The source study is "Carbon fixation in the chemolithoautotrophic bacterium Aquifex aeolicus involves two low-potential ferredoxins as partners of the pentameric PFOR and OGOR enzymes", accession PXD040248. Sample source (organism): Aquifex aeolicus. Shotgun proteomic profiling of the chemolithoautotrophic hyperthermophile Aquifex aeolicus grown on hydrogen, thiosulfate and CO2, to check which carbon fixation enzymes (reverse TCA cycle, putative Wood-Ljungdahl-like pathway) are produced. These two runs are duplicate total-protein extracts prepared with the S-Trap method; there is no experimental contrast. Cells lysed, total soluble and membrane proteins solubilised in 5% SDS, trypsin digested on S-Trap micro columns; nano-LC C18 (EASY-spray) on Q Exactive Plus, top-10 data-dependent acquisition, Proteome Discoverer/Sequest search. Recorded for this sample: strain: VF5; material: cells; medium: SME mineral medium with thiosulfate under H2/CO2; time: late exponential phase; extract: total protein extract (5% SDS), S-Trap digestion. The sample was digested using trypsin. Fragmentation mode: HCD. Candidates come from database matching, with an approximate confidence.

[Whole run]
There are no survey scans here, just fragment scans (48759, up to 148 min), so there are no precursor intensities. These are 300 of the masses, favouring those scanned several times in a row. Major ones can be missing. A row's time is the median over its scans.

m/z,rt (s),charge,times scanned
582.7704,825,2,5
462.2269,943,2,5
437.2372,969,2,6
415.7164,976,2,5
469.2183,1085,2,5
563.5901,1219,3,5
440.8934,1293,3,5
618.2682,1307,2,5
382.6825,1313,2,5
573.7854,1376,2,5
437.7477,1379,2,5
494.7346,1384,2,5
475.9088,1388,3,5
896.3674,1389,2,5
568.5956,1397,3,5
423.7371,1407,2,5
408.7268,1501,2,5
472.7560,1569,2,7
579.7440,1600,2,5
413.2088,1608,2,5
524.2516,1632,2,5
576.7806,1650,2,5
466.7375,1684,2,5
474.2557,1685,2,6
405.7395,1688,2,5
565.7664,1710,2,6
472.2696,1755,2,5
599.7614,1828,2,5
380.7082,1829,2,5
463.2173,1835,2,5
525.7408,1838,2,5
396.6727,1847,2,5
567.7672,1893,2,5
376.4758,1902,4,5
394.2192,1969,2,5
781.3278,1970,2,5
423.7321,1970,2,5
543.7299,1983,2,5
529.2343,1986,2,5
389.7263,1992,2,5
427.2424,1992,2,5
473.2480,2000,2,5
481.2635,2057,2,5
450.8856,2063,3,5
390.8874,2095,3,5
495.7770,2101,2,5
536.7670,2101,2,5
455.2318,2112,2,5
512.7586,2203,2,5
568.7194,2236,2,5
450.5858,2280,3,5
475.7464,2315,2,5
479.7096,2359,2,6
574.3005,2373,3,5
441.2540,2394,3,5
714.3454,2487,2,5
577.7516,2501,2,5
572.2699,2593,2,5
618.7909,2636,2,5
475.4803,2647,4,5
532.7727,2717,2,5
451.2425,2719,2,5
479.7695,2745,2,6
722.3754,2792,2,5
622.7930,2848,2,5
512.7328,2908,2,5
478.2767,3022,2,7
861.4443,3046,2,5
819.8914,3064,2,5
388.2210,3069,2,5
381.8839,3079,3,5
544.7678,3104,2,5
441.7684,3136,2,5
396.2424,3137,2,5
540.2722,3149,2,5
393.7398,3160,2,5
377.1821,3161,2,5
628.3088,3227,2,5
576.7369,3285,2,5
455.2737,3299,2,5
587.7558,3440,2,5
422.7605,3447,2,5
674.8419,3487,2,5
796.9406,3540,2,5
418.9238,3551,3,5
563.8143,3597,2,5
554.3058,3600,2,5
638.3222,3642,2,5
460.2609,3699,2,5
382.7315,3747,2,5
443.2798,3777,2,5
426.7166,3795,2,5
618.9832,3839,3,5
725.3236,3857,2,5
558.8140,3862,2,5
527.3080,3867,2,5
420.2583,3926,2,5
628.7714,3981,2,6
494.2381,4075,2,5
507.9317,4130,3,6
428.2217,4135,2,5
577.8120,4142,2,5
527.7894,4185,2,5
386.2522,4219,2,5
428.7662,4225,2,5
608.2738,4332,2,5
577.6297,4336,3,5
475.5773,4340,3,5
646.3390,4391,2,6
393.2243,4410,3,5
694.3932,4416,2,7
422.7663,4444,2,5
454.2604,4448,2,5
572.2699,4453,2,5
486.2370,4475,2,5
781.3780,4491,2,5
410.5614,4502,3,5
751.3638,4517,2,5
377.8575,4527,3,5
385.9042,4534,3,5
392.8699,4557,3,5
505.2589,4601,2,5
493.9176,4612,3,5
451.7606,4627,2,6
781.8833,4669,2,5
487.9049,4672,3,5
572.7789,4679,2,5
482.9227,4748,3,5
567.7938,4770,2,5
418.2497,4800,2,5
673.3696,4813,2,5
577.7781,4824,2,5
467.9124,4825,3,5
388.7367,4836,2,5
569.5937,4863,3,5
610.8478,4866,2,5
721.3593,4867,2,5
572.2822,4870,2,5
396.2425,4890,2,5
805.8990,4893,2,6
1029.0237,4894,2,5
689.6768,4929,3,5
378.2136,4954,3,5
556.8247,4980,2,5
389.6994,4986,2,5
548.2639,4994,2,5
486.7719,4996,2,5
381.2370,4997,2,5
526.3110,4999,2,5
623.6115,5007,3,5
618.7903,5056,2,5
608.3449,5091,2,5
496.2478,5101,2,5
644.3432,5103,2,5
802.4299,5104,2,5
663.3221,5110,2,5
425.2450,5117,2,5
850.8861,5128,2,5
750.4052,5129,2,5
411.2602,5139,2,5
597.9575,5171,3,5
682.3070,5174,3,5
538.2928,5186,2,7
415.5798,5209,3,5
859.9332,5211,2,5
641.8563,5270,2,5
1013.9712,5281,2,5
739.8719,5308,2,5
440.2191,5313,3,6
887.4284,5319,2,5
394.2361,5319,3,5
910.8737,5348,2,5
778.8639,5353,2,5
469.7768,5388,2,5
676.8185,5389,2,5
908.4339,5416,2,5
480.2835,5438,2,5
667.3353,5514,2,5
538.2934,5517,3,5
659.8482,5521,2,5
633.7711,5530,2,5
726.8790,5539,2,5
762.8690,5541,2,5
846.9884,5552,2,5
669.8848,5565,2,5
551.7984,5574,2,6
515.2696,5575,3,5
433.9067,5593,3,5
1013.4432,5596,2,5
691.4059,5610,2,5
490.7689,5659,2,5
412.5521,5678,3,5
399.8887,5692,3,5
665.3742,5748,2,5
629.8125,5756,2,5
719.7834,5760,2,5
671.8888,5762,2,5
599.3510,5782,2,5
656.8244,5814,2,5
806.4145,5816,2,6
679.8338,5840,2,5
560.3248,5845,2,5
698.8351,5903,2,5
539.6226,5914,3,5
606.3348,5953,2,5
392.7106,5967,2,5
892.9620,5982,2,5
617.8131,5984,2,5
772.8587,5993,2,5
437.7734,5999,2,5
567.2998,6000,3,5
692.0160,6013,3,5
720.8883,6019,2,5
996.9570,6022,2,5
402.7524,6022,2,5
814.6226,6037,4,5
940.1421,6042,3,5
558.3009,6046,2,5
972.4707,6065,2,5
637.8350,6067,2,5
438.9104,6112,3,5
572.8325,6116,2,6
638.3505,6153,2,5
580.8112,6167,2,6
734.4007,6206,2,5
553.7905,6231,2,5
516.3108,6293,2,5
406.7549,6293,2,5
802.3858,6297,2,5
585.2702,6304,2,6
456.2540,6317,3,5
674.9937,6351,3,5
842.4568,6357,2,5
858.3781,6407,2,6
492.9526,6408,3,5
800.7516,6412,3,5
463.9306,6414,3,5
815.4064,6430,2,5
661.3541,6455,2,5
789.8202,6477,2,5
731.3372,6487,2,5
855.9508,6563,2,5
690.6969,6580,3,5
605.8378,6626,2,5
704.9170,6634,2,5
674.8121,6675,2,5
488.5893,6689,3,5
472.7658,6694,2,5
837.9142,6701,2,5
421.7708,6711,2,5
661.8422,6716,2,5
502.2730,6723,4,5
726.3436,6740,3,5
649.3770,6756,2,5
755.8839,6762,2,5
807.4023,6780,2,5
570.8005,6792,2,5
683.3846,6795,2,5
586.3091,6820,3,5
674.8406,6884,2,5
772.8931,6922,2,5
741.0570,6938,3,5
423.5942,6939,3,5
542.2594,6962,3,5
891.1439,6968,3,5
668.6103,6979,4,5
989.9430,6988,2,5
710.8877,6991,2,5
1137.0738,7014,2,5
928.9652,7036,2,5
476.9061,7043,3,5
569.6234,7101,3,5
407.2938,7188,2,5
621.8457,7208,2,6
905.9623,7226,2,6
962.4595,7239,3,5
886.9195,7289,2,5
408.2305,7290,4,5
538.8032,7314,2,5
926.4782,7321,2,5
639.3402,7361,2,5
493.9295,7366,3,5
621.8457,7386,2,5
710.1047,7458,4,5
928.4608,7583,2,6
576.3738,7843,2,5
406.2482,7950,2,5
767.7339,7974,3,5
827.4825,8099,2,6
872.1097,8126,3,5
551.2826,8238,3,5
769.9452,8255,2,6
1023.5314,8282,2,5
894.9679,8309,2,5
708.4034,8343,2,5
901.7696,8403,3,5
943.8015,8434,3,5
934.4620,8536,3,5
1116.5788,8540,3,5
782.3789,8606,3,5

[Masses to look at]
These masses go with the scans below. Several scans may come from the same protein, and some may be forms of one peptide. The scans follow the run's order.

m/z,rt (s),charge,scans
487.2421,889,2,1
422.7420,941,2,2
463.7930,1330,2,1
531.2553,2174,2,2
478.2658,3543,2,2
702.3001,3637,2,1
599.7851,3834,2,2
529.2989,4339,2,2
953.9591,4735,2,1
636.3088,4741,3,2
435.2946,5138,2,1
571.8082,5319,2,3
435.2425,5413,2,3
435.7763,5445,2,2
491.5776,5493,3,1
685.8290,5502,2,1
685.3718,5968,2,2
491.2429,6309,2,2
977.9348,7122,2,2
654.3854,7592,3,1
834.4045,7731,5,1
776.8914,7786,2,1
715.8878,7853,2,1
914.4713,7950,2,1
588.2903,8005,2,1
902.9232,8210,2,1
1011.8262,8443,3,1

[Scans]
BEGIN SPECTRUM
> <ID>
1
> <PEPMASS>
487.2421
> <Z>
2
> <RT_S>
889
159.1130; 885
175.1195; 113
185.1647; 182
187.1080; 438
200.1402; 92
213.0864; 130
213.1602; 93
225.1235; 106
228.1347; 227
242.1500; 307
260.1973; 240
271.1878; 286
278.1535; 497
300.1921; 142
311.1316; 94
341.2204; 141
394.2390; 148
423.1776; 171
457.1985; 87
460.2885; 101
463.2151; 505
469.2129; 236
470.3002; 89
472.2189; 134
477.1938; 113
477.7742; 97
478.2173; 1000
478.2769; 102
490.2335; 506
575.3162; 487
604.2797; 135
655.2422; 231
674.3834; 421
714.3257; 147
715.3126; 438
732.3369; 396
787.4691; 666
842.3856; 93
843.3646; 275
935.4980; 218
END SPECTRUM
Match: LQQNPDMK
How sure: 0.99
Fragment assignments:
490.2335: y4
278.1535: y2
715.3126: y6-NH3
732.3369: y6
242.1500: b2
843.3646: y7-NH3
714.3257: y6-H2O
604.2797: y5
472.2189: y4-H2O
225.1235: b2-NH3
842.3856: y7-H2O

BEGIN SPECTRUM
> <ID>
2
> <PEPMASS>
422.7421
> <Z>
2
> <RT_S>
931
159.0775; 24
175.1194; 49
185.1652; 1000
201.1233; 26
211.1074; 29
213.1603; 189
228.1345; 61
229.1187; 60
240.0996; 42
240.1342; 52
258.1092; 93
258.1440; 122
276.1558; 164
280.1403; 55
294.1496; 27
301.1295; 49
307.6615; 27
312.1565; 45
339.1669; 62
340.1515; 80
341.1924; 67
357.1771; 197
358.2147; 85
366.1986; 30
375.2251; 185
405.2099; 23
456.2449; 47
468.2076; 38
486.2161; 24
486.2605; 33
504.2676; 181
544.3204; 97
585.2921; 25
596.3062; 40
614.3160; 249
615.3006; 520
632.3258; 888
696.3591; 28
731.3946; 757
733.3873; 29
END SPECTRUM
Match: IVQEVEK
How sure: 0.99
Fragment assignments:
185.1652: a2
632.3258: y5
731.3946: y6
615.3006: y5-NH3
614.3160: y5-H2O
357.1771: int VQE
213.1603: b2
375.2251: y3
504.2676: y4
276.1558: y2
258.1440: y2-H2O
258.1092: int QE
339.1669: int VQE-H2O
228.1345: int VQ
229.1187: int EV
456.2449: int VQEV
240.0996: int QE-H2O
486.2605: y4-H2O
366.1986: y6++
211.1074: int EV-H2O
307.6615: y5-H2O++
201.1233: int EV-CO

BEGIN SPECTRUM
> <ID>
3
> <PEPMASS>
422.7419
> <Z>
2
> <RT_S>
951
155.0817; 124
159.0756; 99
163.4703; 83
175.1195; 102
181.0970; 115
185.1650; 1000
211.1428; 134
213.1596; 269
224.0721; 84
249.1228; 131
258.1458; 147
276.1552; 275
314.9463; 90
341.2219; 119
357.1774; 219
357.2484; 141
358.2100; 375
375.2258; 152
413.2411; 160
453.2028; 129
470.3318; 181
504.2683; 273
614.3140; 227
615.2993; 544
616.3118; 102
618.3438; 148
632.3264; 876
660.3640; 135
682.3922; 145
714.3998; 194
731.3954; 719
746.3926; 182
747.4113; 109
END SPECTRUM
Same precursor as scan 2 and at about the same time. The peaks in common include that scan's b2, y2, y3, y4, y5 and y6.
Match: IVQEVEK
How sure: 0.99
Fragment assignments:
185.1650: a2
632.3264: y5
731.3954: y6
615.2993: y5-NH3
276.1552: y2
504.2683: y4
213.1596: b2
614.3140: y5-H2O
357.1774: int VQE
375.2258: y3
258.1458: y2-H2O
341.2219: b3

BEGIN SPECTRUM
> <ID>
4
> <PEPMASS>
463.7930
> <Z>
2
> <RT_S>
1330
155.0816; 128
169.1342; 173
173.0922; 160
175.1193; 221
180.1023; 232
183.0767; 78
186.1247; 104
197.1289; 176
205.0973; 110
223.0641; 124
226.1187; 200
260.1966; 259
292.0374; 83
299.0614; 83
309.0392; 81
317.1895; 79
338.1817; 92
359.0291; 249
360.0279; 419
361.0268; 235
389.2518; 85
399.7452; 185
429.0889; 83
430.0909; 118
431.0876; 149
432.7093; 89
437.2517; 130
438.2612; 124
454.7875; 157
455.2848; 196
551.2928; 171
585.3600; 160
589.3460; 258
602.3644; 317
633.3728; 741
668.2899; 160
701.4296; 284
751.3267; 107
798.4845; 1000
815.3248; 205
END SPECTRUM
Match: KPVNVLTR
How sure: 0.99
Fragment assignments:
798.4845: y7
602.3644: y5
701.4296: y6
175.1193: y1
455.2848: p-NH3++
399.7452: y7++
454.7875: p-H2O++
389.2518: y3

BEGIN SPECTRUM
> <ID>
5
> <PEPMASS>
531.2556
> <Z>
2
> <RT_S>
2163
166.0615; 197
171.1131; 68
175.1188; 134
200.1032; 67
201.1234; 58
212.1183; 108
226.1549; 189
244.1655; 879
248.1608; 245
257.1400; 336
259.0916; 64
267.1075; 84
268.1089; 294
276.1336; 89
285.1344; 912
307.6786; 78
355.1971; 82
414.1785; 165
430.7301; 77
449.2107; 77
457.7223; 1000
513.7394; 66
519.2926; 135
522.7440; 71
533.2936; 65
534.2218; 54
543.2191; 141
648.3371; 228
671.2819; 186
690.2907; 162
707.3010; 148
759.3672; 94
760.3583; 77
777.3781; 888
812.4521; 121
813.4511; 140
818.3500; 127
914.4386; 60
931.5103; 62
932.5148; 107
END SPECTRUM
Match: FHEEFQPK
How sure: 0.99
Fragment assignments:
457.7223: y7++
285.1344: b2
777.3781: y6
244.1655: y2
257.1400: a2
648.3371: y5
226.1549: y2-H2O
414.1785: b3
690.2907: b5
543.2191: b4
519.2926: y4
818.3500: b6
759.3672: y6-H2O
276.1336: int FQ
267.1075: int HE
355.1971: y3-NH3
449.2107: y7-NH3++
760.3583: y6-NH3
522.7440: p-NH3++
259.0916: int EE
914.4386: y7
534.2218: int EEFQ

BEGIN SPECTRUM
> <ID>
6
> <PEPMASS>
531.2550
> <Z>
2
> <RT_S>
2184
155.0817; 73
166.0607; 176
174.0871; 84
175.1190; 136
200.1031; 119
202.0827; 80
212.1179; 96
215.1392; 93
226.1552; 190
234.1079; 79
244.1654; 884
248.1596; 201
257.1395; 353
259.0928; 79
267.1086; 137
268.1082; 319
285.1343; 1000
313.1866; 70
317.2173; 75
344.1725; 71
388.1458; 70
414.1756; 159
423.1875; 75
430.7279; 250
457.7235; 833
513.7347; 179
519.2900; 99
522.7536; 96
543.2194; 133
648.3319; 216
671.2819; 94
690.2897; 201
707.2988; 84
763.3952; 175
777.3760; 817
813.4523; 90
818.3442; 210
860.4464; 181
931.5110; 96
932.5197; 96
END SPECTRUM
The same precursor as scan 5 and at about the same time. Recurring here: scan 5's b4, b5, b6, y2, y4, y5, y6 and y7++.
Match: FHEEFQPK
How sure: 0.99
Fragment assignments:
285.1343: b2
244.1654: y2
457.7235: y7++
777.3760: y6
257.1395: a2
648.3319: y5
818.3442: b6
690.2897: b5
226.1552: y2-H2O
414.1756: b3
267.1086: int HE
543.2194: b4
519.2900: y4
259.0928: int EE

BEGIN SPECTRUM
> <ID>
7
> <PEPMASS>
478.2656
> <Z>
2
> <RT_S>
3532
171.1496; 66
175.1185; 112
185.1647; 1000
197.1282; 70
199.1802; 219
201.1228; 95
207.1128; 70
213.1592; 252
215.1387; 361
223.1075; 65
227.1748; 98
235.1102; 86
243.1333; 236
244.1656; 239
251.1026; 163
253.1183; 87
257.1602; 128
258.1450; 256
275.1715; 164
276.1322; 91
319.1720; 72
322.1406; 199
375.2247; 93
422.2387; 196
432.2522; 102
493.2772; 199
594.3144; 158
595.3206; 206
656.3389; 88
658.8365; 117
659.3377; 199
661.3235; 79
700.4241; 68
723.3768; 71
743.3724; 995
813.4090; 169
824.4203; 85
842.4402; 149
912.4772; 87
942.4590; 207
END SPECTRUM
Match: IVSYAFQK
How sure: 0.99
Fragment assignments:
185.1647: a2
743.3724: y6
258.1450: y2-NH3
213.1592: b2
322.1406: int SYA
493.2772: y4
422.2387: y3
275.1715: y2
251.1026: int SY
842.4402: y7
257.1602: y2-H2O
276.1322: int FQ
656.3389: y5
223.1075: int SY-CO

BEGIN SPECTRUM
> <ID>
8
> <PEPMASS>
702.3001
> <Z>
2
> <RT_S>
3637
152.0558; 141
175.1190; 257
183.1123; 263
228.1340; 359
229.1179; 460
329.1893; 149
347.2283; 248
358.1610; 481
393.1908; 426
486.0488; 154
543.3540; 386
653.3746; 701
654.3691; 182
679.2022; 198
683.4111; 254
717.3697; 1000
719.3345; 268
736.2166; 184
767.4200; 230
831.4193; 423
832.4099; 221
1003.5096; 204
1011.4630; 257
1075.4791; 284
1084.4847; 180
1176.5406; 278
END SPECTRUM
Match: unassigned

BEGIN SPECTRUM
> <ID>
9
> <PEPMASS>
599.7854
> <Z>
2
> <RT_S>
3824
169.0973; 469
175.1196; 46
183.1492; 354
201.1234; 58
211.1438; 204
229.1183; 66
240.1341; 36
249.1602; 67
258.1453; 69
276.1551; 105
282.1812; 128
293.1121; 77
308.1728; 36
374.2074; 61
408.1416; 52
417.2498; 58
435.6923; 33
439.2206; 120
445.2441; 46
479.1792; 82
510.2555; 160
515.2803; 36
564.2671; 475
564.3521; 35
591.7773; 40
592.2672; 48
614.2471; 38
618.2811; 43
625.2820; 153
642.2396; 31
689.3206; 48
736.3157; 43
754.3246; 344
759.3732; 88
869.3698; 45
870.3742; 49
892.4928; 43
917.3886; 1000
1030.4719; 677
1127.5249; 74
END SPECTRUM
Match: APLYEDAYEK
How sure: 0.99
Fragment assignments:
917.3886: y7
1030.4719: y8
564.2671: y9++
169.0973: b2
183.1492: int PL-CO
754.3246: y6
211.1438: int PL
510.2555: y4
625.2820: y5
282.1812: b3
439.2206: y3
276.1551: y2
479.1792: int YEDA
293.1121: int YE
1127.5249: y9
258.1453: y2-H2O
374.2074: int PLY
417.2498: a4
408.1416: int YED
689.3206: b6
445.2441: b4
618.2811: int PLYED
736.3157: y6-H2O

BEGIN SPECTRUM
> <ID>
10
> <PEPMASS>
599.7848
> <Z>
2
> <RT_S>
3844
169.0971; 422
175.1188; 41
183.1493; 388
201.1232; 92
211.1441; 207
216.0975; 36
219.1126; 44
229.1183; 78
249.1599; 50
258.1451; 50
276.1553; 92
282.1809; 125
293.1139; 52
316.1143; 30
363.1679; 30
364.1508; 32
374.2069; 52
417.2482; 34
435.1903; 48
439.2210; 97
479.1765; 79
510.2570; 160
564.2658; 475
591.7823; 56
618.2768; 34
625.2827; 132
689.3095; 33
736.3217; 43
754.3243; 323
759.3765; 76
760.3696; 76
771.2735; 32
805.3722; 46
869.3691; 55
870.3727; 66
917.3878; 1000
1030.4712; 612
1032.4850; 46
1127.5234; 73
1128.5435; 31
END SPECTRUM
Same precursor as scan 9 and at about the same time. The peaks in common include scan 9's y3, y4, y5, y6, y7, y8, y9 and y9++.
Match: APLYEDAYEK
How sure: 0.99
Fragment assignments:
917.3878: y7
1030.4712: y8
564.2658: y9++
169.0971: b2
183.1493: int PL-CO
754.3243: y6
211.1441: int PL
510.2570: y4
625.2827: y5
282.1809: b3
439.2210: y3
276.1553: y2
479.1765: int YEDA
1127.5234: y9
374.2069: int PLY
293.1139: int YE
258.1451: y2-H2O
618.2768: int PLYED
689.3095: b6
364.1508: int AYE
316.1143: int EDA

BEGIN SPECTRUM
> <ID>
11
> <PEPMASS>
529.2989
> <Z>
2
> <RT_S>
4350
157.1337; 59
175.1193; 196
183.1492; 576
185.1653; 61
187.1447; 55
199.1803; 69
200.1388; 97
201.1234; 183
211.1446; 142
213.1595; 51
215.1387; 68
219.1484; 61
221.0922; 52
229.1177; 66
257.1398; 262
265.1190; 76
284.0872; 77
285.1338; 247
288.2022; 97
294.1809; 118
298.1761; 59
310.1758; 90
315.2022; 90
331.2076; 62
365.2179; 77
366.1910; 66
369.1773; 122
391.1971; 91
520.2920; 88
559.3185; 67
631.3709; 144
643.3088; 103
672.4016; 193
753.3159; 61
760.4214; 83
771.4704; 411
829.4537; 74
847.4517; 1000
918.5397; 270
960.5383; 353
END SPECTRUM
Match: PLSETLIER
How sure: 0.99
Fragment assignments:
847.4517: y7
183.1492: a2
960.5383: y8
175.1193: y1
201.1234: int LS
211.1446: b2
520.2920: p-H2O++
760.4214: y6
215.1387: int TL
298.1761: b3
187.1447: int TL-CO

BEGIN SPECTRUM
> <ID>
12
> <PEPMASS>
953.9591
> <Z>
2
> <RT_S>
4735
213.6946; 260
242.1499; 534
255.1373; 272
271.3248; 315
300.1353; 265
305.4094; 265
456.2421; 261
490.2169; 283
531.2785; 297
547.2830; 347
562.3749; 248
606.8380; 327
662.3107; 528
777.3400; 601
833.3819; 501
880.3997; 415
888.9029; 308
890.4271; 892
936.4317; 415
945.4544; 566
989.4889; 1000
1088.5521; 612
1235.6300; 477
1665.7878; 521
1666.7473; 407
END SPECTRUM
Match: LQGSGNDFVVIDDRDEK
How sure: 0.99
Fragment assignments:
989.4889: y8
890.4271: y7
1088.5521: y9
777.3400: y6
945.4544: p-NH3++
242.1499: b2
662.3107: y5
1665.7878: y15
833.3819: y15++
1235.6300: y10
547.2830: y4
888.9029: y16-NH3++

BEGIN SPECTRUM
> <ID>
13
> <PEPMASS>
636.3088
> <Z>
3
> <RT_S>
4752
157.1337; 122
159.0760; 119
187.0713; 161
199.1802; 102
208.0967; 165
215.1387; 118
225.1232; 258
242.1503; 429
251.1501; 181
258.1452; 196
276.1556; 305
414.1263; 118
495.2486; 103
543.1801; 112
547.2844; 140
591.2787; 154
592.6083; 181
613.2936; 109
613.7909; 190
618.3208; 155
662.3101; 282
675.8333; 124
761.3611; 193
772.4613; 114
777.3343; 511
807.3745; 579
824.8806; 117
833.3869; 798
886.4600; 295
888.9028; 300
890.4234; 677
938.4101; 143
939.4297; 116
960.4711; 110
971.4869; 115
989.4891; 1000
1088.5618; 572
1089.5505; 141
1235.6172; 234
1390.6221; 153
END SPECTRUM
Same neutral mass as scan 12, at another charge and at about the same time. Shared peaks include scan 12's y4, y5, y6, y7, y8, y9, y10 and y15++.
Match: LQGSGNDFVVIDDRDEK
How sure: 0.99
Fragment assignments:
989.4891: y8
833.3869: y15++
890.4234: y7
807.3745: b15-H2O++
1088.5618: y9
777.3343: y6
242.1503: b2
276.1556: y2
888.9028: y16-NH3++
662.3101: y5
225.1232: b2-NH3
1235.6172: y10
258.1452: y2-H2O
761.3611: y13++
618.3208: y10++
547.2844: y4
675.8333: y11++
824.8806: y15-NH3++
971.4869: y8-H2O
495.2486: y8++

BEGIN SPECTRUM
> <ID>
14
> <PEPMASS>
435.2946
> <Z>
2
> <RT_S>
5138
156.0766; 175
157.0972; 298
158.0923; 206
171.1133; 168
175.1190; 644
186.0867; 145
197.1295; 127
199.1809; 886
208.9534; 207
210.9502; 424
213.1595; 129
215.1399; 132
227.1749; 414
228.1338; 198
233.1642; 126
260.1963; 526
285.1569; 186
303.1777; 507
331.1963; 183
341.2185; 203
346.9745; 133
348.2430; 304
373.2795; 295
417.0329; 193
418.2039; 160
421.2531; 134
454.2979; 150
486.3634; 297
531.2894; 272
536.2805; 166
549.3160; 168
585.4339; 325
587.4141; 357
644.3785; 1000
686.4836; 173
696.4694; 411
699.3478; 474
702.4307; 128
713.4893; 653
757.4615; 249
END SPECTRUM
Match: GVQVLILK
How sure: 0.99
Fragment assignments:
713.4893: y6
260.1963: y2
696.4694: y6-NH3
585.4339: y5
157.0972: b2
486.3634: y4
373.2795: y3
341.2185: int QVL
285.1569: b3
454.2979: int QVLI

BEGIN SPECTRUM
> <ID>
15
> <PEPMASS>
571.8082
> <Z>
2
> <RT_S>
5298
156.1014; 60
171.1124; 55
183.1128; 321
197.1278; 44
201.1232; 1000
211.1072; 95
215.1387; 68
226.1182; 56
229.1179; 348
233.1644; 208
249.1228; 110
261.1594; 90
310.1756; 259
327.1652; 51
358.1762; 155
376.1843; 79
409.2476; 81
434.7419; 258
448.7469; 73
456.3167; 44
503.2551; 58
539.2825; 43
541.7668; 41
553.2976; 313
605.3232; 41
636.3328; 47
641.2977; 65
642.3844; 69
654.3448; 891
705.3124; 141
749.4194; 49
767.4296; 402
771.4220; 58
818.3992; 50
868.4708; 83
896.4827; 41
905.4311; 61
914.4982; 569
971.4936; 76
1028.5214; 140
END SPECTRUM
Match: EVFLTGSVYK
How sure: 0.99
Fragment assignments:
201.1232: a2
654.3448: y6
914.4982: y8
767.4296: y7
229.1179: b2
553.2976: y5
310.1756: y2
233.1644: int FL-CO
358.1762: b3-H2O
211.1072: b2-H2O
261.1594: int FL
409.2476: y3
376.1843: b3
448.7469: y8-H2O++
215.1387: int LT
749.4194: y7-H2O
636.3328: y6-H2O
197.1278: int LT-H2O
896.4827: y8-H2O

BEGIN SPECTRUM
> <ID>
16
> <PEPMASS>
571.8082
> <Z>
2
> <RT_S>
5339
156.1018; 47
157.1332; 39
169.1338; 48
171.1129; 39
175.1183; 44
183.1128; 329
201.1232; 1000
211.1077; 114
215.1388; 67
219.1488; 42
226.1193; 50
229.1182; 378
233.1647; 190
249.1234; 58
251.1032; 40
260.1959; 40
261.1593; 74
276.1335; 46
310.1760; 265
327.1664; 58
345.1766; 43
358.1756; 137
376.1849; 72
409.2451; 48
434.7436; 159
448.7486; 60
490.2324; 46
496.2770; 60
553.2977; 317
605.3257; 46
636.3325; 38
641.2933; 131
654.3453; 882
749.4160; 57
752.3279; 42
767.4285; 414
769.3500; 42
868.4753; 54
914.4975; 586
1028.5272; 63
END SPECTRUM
Same precursor as scan 15. The peaks in common include that scan's b2, b3, y2, y3, y5, y6, y7 and y8.
Match: EVFLTGSVYK
How sure: 0.99
Fragment assignments:
201.1232: a2
654.3453: y6
914.4975: y8
767.4285: y7
229.1182: b2
553.2977: y5
310.1760: y2
233.1647: int FL-CO
358.1756: b3-H2O
211.1077: b2-H2O
261.1593: int FL
376.1849: b3
215.1388: int LT
448.7486: y8-H2O++
496.2770: y4
749.4160: y7-H2O
409.2451: y3
345.1766: int TGSV
636.3325: y6-H2O

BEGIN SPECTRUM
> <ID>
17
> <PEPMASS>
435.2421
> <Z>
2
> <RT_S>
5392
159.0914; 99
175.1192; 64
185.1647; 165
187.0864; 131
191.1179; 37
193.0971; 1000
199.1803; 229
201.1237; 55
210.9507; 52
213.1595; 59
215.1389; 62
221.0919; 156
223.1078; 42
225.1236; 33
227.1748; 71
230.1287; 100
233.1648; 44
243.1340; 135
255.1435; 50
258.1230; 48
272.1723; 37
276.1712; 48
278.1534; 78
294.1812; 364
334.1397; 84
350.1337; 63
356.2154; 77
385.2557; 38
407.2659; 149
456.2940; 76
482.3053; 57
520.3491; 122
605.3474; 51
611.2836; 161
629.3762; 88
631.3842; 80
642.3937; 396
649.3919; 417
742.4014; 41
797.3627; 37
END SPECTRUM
Match: GYEIIFK
How sure: 0.99
Fragment assignments:
193.0971: a2
649.3919: y5
294.1812: y2
199.1803: int II-CO
221.0919: b2
407.2659: y3
243.1340: int EI
520.3491: y4
631.3842: y5-H2O
356.2154: int EII
227.1748: int II
350.1337: b3
215.1389: int EI-CO
276.1712: y2-H2O
225.1236: int EI-H2O

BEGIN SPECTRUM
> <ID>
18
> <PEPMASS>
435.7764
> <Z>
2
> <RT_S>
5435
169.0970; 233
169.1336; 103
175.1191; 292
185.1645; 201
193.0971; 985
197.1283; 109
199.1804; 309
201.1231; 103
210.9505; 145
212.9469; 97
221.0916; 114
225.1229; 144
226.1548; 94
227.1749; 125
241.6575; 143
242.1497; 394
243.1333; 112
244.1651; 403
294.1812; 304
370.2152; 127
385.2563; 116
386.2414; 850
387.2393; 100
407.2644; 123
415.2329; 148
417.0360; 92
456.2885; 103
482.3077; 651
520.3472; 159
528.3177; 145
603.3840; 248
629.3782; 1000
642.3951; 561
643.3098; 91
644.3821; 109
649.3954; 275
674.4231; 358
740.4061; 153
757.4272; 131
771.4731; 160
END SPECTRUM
Match: VPAFVLPK
How sure: 0.99
Fragment assignments:
386.2414: y7++
244.1651: y2
674.4231: y6
603.3840: y5
771.4731: y7
415.2329: b4
528.3177: int PAFVL
197.1283: b2
169.1336: a2
387.2393: a4
226.1548: y2-H2O

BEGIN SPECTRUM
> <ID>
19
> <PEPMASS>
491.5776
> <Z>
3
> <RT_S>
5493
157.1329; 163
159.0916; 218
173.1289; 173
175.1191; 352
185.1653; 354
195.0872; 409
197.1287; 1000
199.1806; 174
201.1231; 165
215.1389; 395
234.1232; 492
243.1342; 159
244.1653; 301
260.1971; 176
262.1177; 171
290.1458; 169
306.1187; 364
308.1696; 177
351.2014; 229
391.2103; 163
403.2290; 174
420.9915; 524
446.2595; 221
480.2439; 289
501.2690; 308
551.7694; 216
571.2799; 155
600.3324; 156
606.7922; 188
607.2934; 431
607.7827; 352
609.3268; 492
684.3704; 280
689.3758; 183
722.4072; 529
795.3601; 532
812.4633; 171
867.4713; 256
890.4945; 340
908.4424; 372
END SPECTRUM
Match: ELQGHIWEEGFK
How sure: 0.99
Fragment assignments:
795.3601: y6
607.2934: y10-NH3++
215.1389: a2
908.4424: y7
480.2439: y4
351.2014: y3
159.0916: immonium W
551.7694: y9++
606.7922: y10-H2O++
308.1696: int GHI
243.1342: b2

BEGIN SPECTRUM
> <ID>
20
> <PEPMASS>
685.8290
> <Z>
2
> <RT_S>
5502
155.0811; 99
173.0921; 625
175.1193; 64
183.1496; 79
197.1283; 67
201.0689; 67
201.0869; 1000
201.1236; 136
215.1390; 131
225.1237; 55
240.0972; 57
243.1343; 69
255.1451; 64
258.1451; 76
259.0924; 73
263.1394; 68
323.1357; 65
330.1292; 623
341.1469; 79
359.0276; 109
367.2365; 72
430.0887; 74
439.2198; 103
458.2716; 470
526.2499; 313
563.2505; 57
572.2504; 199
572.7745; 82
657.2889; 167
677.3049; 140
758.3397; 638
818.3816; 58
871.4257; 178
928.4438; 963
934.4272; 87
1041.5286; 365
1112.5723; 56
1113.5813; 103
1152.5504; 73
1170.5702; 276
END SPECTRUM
Match: AEELGITMSYEK
How sure: 0.99
Fragment assignments:
201.0869: b2
928.4438: y8
758.3397: y6
173.0921: a2
330.1292: b3
1041.5286: y9
526.2499: y4
1170.5702: y10
871.4257: y7
657.2889: y5
215.1390: int IT
439.2198: y3
258.1451: y2-H2O
1152.5504: y10-H2O
259.0924: int EE
243.1343: int EL
197.1283: int IT-H2O
225.1237: int EL-H2O

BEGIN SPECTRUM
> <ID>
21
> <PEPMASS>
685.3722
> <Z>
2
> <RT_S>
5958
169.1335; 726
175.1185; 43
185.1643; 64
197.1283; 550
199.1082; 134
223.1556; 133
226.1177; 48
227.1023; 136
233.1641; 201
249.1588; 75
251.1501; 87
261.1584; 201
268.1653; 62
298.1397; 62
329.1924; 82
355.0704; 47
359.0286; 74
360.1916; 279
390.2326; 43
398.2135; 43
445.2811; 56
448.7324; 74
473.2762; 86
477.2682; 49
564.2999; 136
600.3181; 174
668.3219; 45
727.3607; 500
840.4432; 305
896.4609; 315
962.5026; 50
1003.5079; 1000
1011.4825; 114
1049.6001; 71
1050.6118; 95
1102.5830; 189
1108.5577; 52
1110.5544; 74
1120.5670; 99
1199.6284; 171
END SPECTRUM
Match: GIPVYIYSSGSVK
How sure: 0.99
Fragment assignments:
1003.5079: y9
727.3607: y7
840.4432: y8
360.1916: int PVY
1102.5830: y10
600.3181: y11++
1199.6284: y11
564.2999: y6
473.2762: int IPVY
268.1653: b3
962.5026: b9-H2O
477.2682: y5
390.2326: y4

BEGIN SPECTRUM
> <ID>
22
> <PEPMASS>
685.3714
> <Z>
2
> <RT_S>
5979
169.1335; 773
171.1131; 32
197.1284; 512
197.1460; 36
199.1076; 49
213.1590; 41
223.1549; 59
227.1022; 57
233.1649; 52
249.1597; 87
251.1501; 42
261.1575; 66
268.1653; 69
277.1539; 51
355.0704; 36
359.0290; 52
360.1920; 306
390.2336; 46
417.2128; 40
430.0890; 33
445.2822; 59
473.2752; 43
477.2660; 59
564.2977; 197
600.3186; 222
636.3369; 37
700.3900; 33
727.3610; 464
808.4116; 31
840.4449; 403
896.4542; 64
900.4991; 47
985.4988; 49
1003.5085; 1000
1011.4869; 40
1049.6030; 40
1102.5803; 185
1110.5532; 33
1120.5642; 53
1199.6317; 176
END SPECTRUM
The same precursor as scan 21 and at about the same time. Shared peaks include that scan's y5, y6, y7, y8, y9, y10, y11 and y11++.
Match: GIPVYIYSSGSVK
How sure: 0.99
Fragment assignments:
1003.5085: y9
169.1335: int PV-CO
197.1284: int PV
727.3610: y7
840.4449: y8
360.1920: int PVY
600.3186: y11++
564.2977: y6
1102.5803: y10
1199.6317: y11
249.1597: int YI-CO
268.1653: b3
477.2660: y5
277.1539: int YI
985.4988: y9-H2O
390.2336: y4
473.2752: int IPVY
636.3369: int PVYIY
171.1131: b2

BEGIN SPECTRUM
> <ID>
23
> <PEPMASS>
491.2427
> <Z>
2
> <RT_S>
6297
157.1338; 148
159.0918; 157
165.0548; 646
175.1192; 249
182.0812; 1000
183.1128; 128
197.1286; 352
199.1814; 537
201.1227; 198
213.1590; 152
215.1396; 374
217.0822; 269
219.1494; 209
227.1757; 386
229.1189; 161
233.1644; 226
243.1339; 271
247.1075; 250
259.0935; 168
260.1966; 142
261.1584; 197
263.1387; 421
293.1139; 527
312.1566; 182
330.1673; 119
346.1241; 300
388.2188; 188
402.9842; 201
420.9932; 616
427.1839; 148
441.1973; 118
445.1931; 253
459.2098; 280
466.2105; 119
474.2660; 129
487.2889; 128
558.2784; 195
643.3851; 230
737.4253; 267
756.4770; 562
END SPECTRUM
Match: LSEEVLEY
How sure: 0.90
Fragment assignments:
182.0812: y1
293.1139: y2-H2O
346.1241: int SEE
459.2098: b4
445.1931: int SEEV
201.1227: b2
558.2784: b5
312.1566: b3-H2O
183.1128: b2-H2O
330.1673: b3
441.1973: b4-H2O

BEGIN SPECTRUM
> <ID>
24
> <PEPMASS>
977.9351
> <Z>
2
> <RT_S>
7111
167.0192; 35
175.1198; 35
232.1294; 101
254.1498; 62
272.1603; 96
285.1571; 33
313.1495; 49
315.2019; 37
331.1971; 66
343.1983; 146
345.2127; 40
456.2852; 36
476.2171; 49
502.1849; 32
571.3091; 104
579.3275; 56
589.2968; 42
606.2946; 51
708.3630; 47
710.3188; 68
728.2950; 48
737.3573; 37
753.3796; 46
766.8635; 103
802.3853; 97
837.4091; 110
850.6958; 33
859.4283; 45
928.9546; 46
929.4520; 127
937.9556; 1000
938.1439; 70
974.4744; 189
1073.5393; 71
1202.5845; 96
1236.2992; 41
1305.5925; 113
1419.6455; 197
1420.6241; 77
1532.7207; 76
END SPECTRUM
Match: no reliable match

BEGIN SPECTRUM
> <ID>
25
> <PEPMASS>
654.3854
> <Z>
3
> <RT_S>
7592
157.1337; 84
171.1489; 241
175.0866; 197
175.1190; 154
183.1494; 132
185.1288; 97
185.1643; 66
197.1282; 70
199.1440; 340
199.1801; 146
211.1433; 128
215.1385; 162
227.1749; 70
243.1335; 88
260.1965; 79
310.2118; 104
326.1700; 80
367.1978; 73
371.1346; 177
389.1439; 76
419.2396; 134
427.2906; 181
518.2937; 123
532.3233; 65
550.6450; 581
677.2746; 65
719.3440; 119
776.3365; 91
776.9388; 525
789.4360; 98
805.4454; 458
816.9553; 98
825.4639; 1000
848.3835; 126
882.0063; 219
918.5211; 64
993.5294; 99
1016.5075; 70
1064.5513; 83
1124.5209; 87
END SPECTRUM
Match: VVIPPIERPLSETLIER
How sure: 0.90
Fragment assignments:
825.4639: y14++
550.6450: y14+++
776.9388: y13++
199.1440: b2
171.1489: a2
882.0063: y15++
175.1190: y1
310.2118: int VIP
816.9553: y14-NH3++

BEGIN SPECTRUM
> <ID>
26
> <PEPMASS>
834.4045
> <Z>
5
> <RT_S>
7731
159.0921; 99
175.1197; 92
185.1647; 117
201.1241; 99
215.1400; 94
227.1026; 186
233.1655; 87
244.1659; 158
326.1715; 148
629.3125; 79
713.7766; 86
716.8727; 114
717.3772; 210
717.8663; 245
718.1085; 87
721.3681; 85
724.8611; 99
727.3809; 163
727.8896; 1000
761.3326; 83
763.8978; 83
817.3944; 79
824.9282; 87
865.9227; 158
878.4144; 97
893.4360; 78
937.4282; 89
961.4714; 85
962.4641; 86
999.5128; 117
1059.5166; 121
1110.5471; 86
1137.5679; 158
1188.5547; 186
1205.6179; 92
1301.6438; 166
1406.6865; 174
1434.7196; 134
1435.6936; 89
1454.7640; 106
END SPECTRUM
Match: no reliable match

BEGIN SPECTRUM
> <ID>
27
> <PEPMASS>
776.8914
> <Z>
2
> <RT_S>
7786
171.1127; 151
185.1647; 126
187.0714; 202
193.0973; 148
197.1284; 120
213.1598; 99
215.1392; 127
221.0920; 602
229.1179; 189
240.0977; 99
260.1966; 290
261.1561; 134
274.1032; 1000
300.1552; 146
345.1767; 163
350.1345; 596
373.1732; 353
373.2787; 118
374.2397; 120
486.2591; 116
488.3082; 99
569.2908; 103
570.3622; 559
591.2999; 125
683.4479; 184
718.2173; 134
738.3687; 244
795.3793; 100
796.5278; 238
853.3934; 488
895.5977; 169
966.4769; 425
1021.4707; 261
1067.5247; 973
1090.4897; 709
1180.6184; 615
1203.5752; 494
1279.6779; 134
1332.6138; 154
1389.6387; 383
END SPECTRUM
Match: SGEVLTIDFSEDLK
How sure: 0.99
Fragment assignments:
274.1032: b3
1067.5247: y9
1180.6184: y10
350.1345: int DFS
853.3934: y7
966.4769: y8
373.1732: b4
260.1966: y2
738.3687: y6
187.0714: int GE
229.1179: int EV
345.1767: a4
1279.6779: y11
215.1392: int LT
185.1647: int VL-CO
591.2999: y5
197.1284: int LT-H2O
486.2591: b5
569.2908: b6-H2O
213.1598: int VL
Probably co-isolated: AVEQDLVIIPVINK (2+, m/z 775.96): b2 171.1127, y2 261.1561, b3 300.1552, y3 374.2397, y5 570.3622, y6 683.4479, y7 796.5278, y8 895.5977

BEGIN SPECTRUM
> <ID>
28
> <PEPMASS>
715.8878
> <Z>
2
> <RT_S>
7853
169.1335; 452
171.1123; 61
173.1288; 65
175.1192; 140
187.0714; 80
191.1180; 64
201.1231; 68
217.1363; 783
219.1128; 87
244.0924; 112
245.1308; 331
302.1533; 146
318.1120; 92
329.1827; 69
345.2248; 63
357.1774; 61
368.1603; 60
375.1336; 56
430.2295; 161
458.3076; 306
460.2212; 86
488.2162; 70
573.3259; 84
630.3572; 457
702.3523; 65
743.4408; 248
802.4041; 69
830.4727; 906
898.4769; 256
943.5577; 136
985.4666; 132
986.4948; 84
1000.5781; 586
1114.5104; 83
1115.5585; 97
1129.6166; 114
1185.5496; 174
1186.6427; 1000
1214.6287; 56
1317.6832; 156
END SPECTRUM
Match: IMGEGLSIGDLGIR
How sure: 0.99
Fragment assignments:
1186.6427: y12
830.4727: y8
217.1363: a2
1000.5781: y10
630.3572: y6
245.1308: b2
458.3076: y4
743.4408: y7
1317.6832: y13
302.1533: b3
175.1192: y1
943.5577: y9
1129.6166: y11
244.0924: int GEG
318.1120: int MGE
460.2212: a5
187.0714: int GE
488.2162: b5
201.1231: int LS
173.1288: int LS-CO
345.2248: y3
357.1774: int GEGL
171.1123: int GL
375.1336: int MGEG

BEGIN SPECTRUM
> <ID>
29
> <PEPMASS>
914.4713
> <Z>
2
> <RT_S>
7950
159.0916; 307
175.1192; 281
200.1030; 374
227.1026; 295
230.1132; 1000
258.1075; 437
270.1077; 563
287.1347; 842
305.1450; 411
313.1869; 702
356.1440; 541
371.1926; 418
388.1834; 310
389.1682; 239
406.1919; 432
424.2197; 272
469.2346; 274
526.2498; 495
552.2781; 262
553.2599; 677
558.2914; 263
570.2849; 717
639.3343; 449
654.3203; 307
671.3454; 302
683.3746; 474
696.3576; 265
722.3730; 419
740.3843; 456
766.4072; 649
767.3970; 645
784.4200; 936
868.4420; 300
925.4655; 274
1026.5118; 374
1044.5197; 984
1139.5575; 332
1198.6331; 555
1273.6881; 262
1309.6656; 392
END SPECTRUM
Match: QAIQELTPEELGLTQGT
How sure: 0.99
Fragment assignments:
230.1132: int TQ
1044.5197: y10
784.4200: b7
287.1347: y3-H2O
570.2849: b5
313.1869: b3
553.2599: b5-NH3
766.4072: b7-H2O
767.3970: b7-NH3
356.1440: int PEE
526.2498: int PEELG
683.3746: b6
639.3343: int PEELGL
258.1075: int QE
406.1919: y4
371.1926: int IQE
305.1450: y3
1309.6656: b12
200.1030: b2
1026.5118: y10-H2O
1139.5575: b10
388.1834: y4-H2O
227.1026: int PE
424.2197: b4-NH3
558.2914: y6-H2O
552.2781: b5-H2O
389.1682: y4-NH3

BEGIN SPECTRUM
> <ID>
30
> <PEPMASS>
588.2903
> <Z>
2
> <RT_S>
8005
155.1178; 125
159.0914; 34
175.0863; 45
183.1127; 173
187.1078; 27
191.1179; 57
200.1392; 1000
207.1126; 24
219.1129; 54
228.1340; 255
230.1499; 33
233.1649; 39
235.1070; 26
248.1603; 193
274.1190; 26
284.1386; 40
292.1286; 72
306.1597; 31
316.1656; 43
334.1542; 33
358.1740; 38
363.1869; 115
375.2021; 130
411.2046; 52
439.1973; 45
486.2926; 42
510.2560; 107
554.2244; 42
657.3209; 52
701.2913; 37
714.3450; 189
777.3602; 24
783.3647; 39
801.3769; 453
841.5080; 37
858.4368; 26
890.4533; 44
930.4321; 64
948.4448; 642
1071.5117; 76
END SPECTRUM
Match: NLFSGFFDTK
How sure: 0.99
Fragment assignments:
200.1392: a2
948.4448: y8
801.3769: y7
228.1340: b2
248.1603: y2
714.3450: y6
375.2021: b3
363.1869: y3
510.2560: y4
292.1286: int FSG
930.4321: y8-H2O
657.3209: y5
439.1973: int FSGF
783.3647: y7-H2O
358.1740: b3-NH3
230.1499: y2-H2O
274.1190: int FSG-H2O
235.1070: int FS
207.1126: int FS-CO

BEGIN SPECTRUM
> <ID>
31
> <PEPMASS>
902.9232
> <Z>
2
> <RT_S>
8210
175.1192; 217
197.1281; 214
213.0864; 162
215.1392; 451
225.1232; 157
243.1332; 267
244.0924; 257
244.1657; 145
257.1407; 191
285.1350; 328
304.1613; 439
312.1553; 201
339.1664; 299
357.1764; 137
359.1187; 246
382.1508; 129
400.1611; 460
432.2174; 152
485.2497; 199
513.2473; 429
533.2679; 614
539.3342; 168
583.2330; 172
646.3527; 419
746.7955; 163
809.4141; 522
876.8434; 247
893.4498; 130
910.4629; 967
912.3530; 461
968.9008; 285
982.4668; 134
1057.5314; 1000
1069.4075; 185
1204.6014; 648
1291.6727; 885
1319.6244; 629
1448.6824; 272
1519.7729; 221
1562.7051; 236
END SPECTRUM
Match: ELNEDFFTYITQER
How sure: 0.99
Fragment assignments:
1057.5314: y8
910.4629: y7
1204.6014: y9
1319.6244: y10
533.2679: y4
809.4141: y6
215.1392: a2
304.1613: y2
646.3527: y5
339.1664: b3-H2O
1448.6824: y11
243.1332: b2
244.0924: int NE
359.1187: int NED
1562.7051: y12
175.1192: y1
583.2330: b5-H2O
225.1232: b2-H2O
432.2174: y3
357.1764: b3

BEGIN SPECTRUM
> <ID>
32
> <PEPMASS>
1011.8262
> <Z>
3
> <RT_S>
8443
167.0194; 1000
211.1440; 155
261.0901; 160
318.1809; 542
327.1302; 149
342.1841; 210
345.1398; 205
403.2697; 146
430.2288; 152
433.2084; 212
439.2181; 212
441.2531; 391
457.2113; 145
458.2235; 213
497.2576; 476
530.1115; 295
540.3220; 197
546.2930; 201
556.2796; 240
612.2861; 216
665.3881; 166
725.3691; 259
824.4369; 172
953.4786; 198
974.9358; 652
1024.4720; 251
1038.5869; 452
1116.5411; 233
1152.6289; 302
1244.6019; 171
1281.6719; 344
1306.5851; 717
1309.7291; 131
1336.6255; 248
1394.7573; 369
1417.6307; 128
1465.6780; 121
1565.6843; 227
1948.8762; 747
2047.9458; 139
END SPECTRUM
Match: LGFIDPIMVVPEEQEGYYEVIDGQHR
How sure: 0.90
Fragment assignments:
1948.8762: y16
974.9358: y16++
318.1809: b3
497.2576: y4
441.2531: int PIMV
725.3691: y6
1024.4720: y17++
1336.6255: y11
1116.5411: y9
612.2861: y5
433.2084: int GFID
342.1841: int PIM
546.2930: b5
953.4786: y8
540.3220: int PIMVV
824.4369: y7
1244.6019: y21++
211.1440: int PI
457.2113: int DPIM
2047.9458: y17
1465.6780: y12

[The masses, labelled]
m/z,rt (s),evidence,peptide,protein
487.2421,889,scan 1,LQQNPDMK,sulfiredoxin (O66789)
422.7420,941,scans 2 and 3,IVQEVEK,mtnC
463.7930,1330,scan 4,KPVNVLTR,dapF
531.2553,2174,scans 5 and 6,FHEEFQPK,dapF
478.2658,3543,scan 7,IVSYAFQK,sulfiredoxin (O66789)
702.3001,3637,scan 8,no label,-
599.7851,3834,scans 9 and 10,APLYEDAYEK,mtnC
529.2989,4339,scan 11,PLSETLIER,sulfiredoxin (O66789)
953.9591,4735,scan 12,LQGSGNDFVVIDDRDEK,dapF
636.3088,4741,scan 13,LQGSGNDFVVIDDRDEK,dapF
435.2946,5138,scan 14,GVQVLILK,ribD
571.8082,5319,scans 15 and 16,EVFLTGSVYK,dapF
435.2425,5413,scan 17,GYEIIFK,sulfiredoxin (O66789)
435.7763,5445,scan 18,VPAFVLPK,sulfiredoxin (O66789)
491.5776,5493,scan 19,ELQGHIWEEGFK,mtnC
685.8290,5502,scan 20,AEELGITMSYEK,sulfiredoxin (O66789)
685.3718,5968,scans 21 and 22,GIPVYIYSSGSVK,mtnC
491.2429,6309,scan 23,LSEEVLEY,dapF
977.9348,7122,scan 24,no label,-
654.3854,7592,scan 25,VVIPPIERPLSETLIER,sulfiredoxin (O66789)
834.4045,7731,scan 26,no label,-
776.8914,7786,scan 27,SGEVLTIDFSEDLK,dapF
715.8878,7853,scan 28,IMGEGLSIGDLGIR,ribD
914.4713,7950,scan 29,QAIQELTPEELGLTQGT,sulfiredoxin (O66789)
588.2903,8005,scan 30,NLFSGFFDTK,mtnC
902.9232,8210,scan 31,ELNEDFFTYITQER,ribD
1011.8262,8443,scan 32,LGFIDPIMVVPEEQEGYYEVIDGQHR,sulfiredoxin (O66789)

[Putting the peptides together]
- Scans 1, 7, 11, 17, 18, 20, 25, 29 and 32: 9 peptides of sulfiredoxin (aq_499, O66789). These scans cover residues 14-20, 27-43, 51-76, 88-95, 127-134, 207-218, 221-228 and 250-266 of its 266 residues.
- Scans 2, 3, 9, 10, 19, 21, 22 and 30: 5 peptides of Enolase-phosphatase E1 (mtnC, O67786). These scans cover residues 47-53, 83-94, 100-109, 117-129 and 145-154 of its 223 residues.
- Scans 4, 5, 6, 12, 13, 15, 16, 23 and 27: 6 peptides of Diaminopimelate epimerase (dapF, O67693). These scans cover residues 6-22, 177-184, 235-266 and 272-279 of its 279 residues.
- Scans 14, 28 and 31: 3 peptides of Riboflavin biosynthesis protein RibD (ribD, O66534). These scans cover residues 136-149, 261-268 and 316-329 of its 356 residues.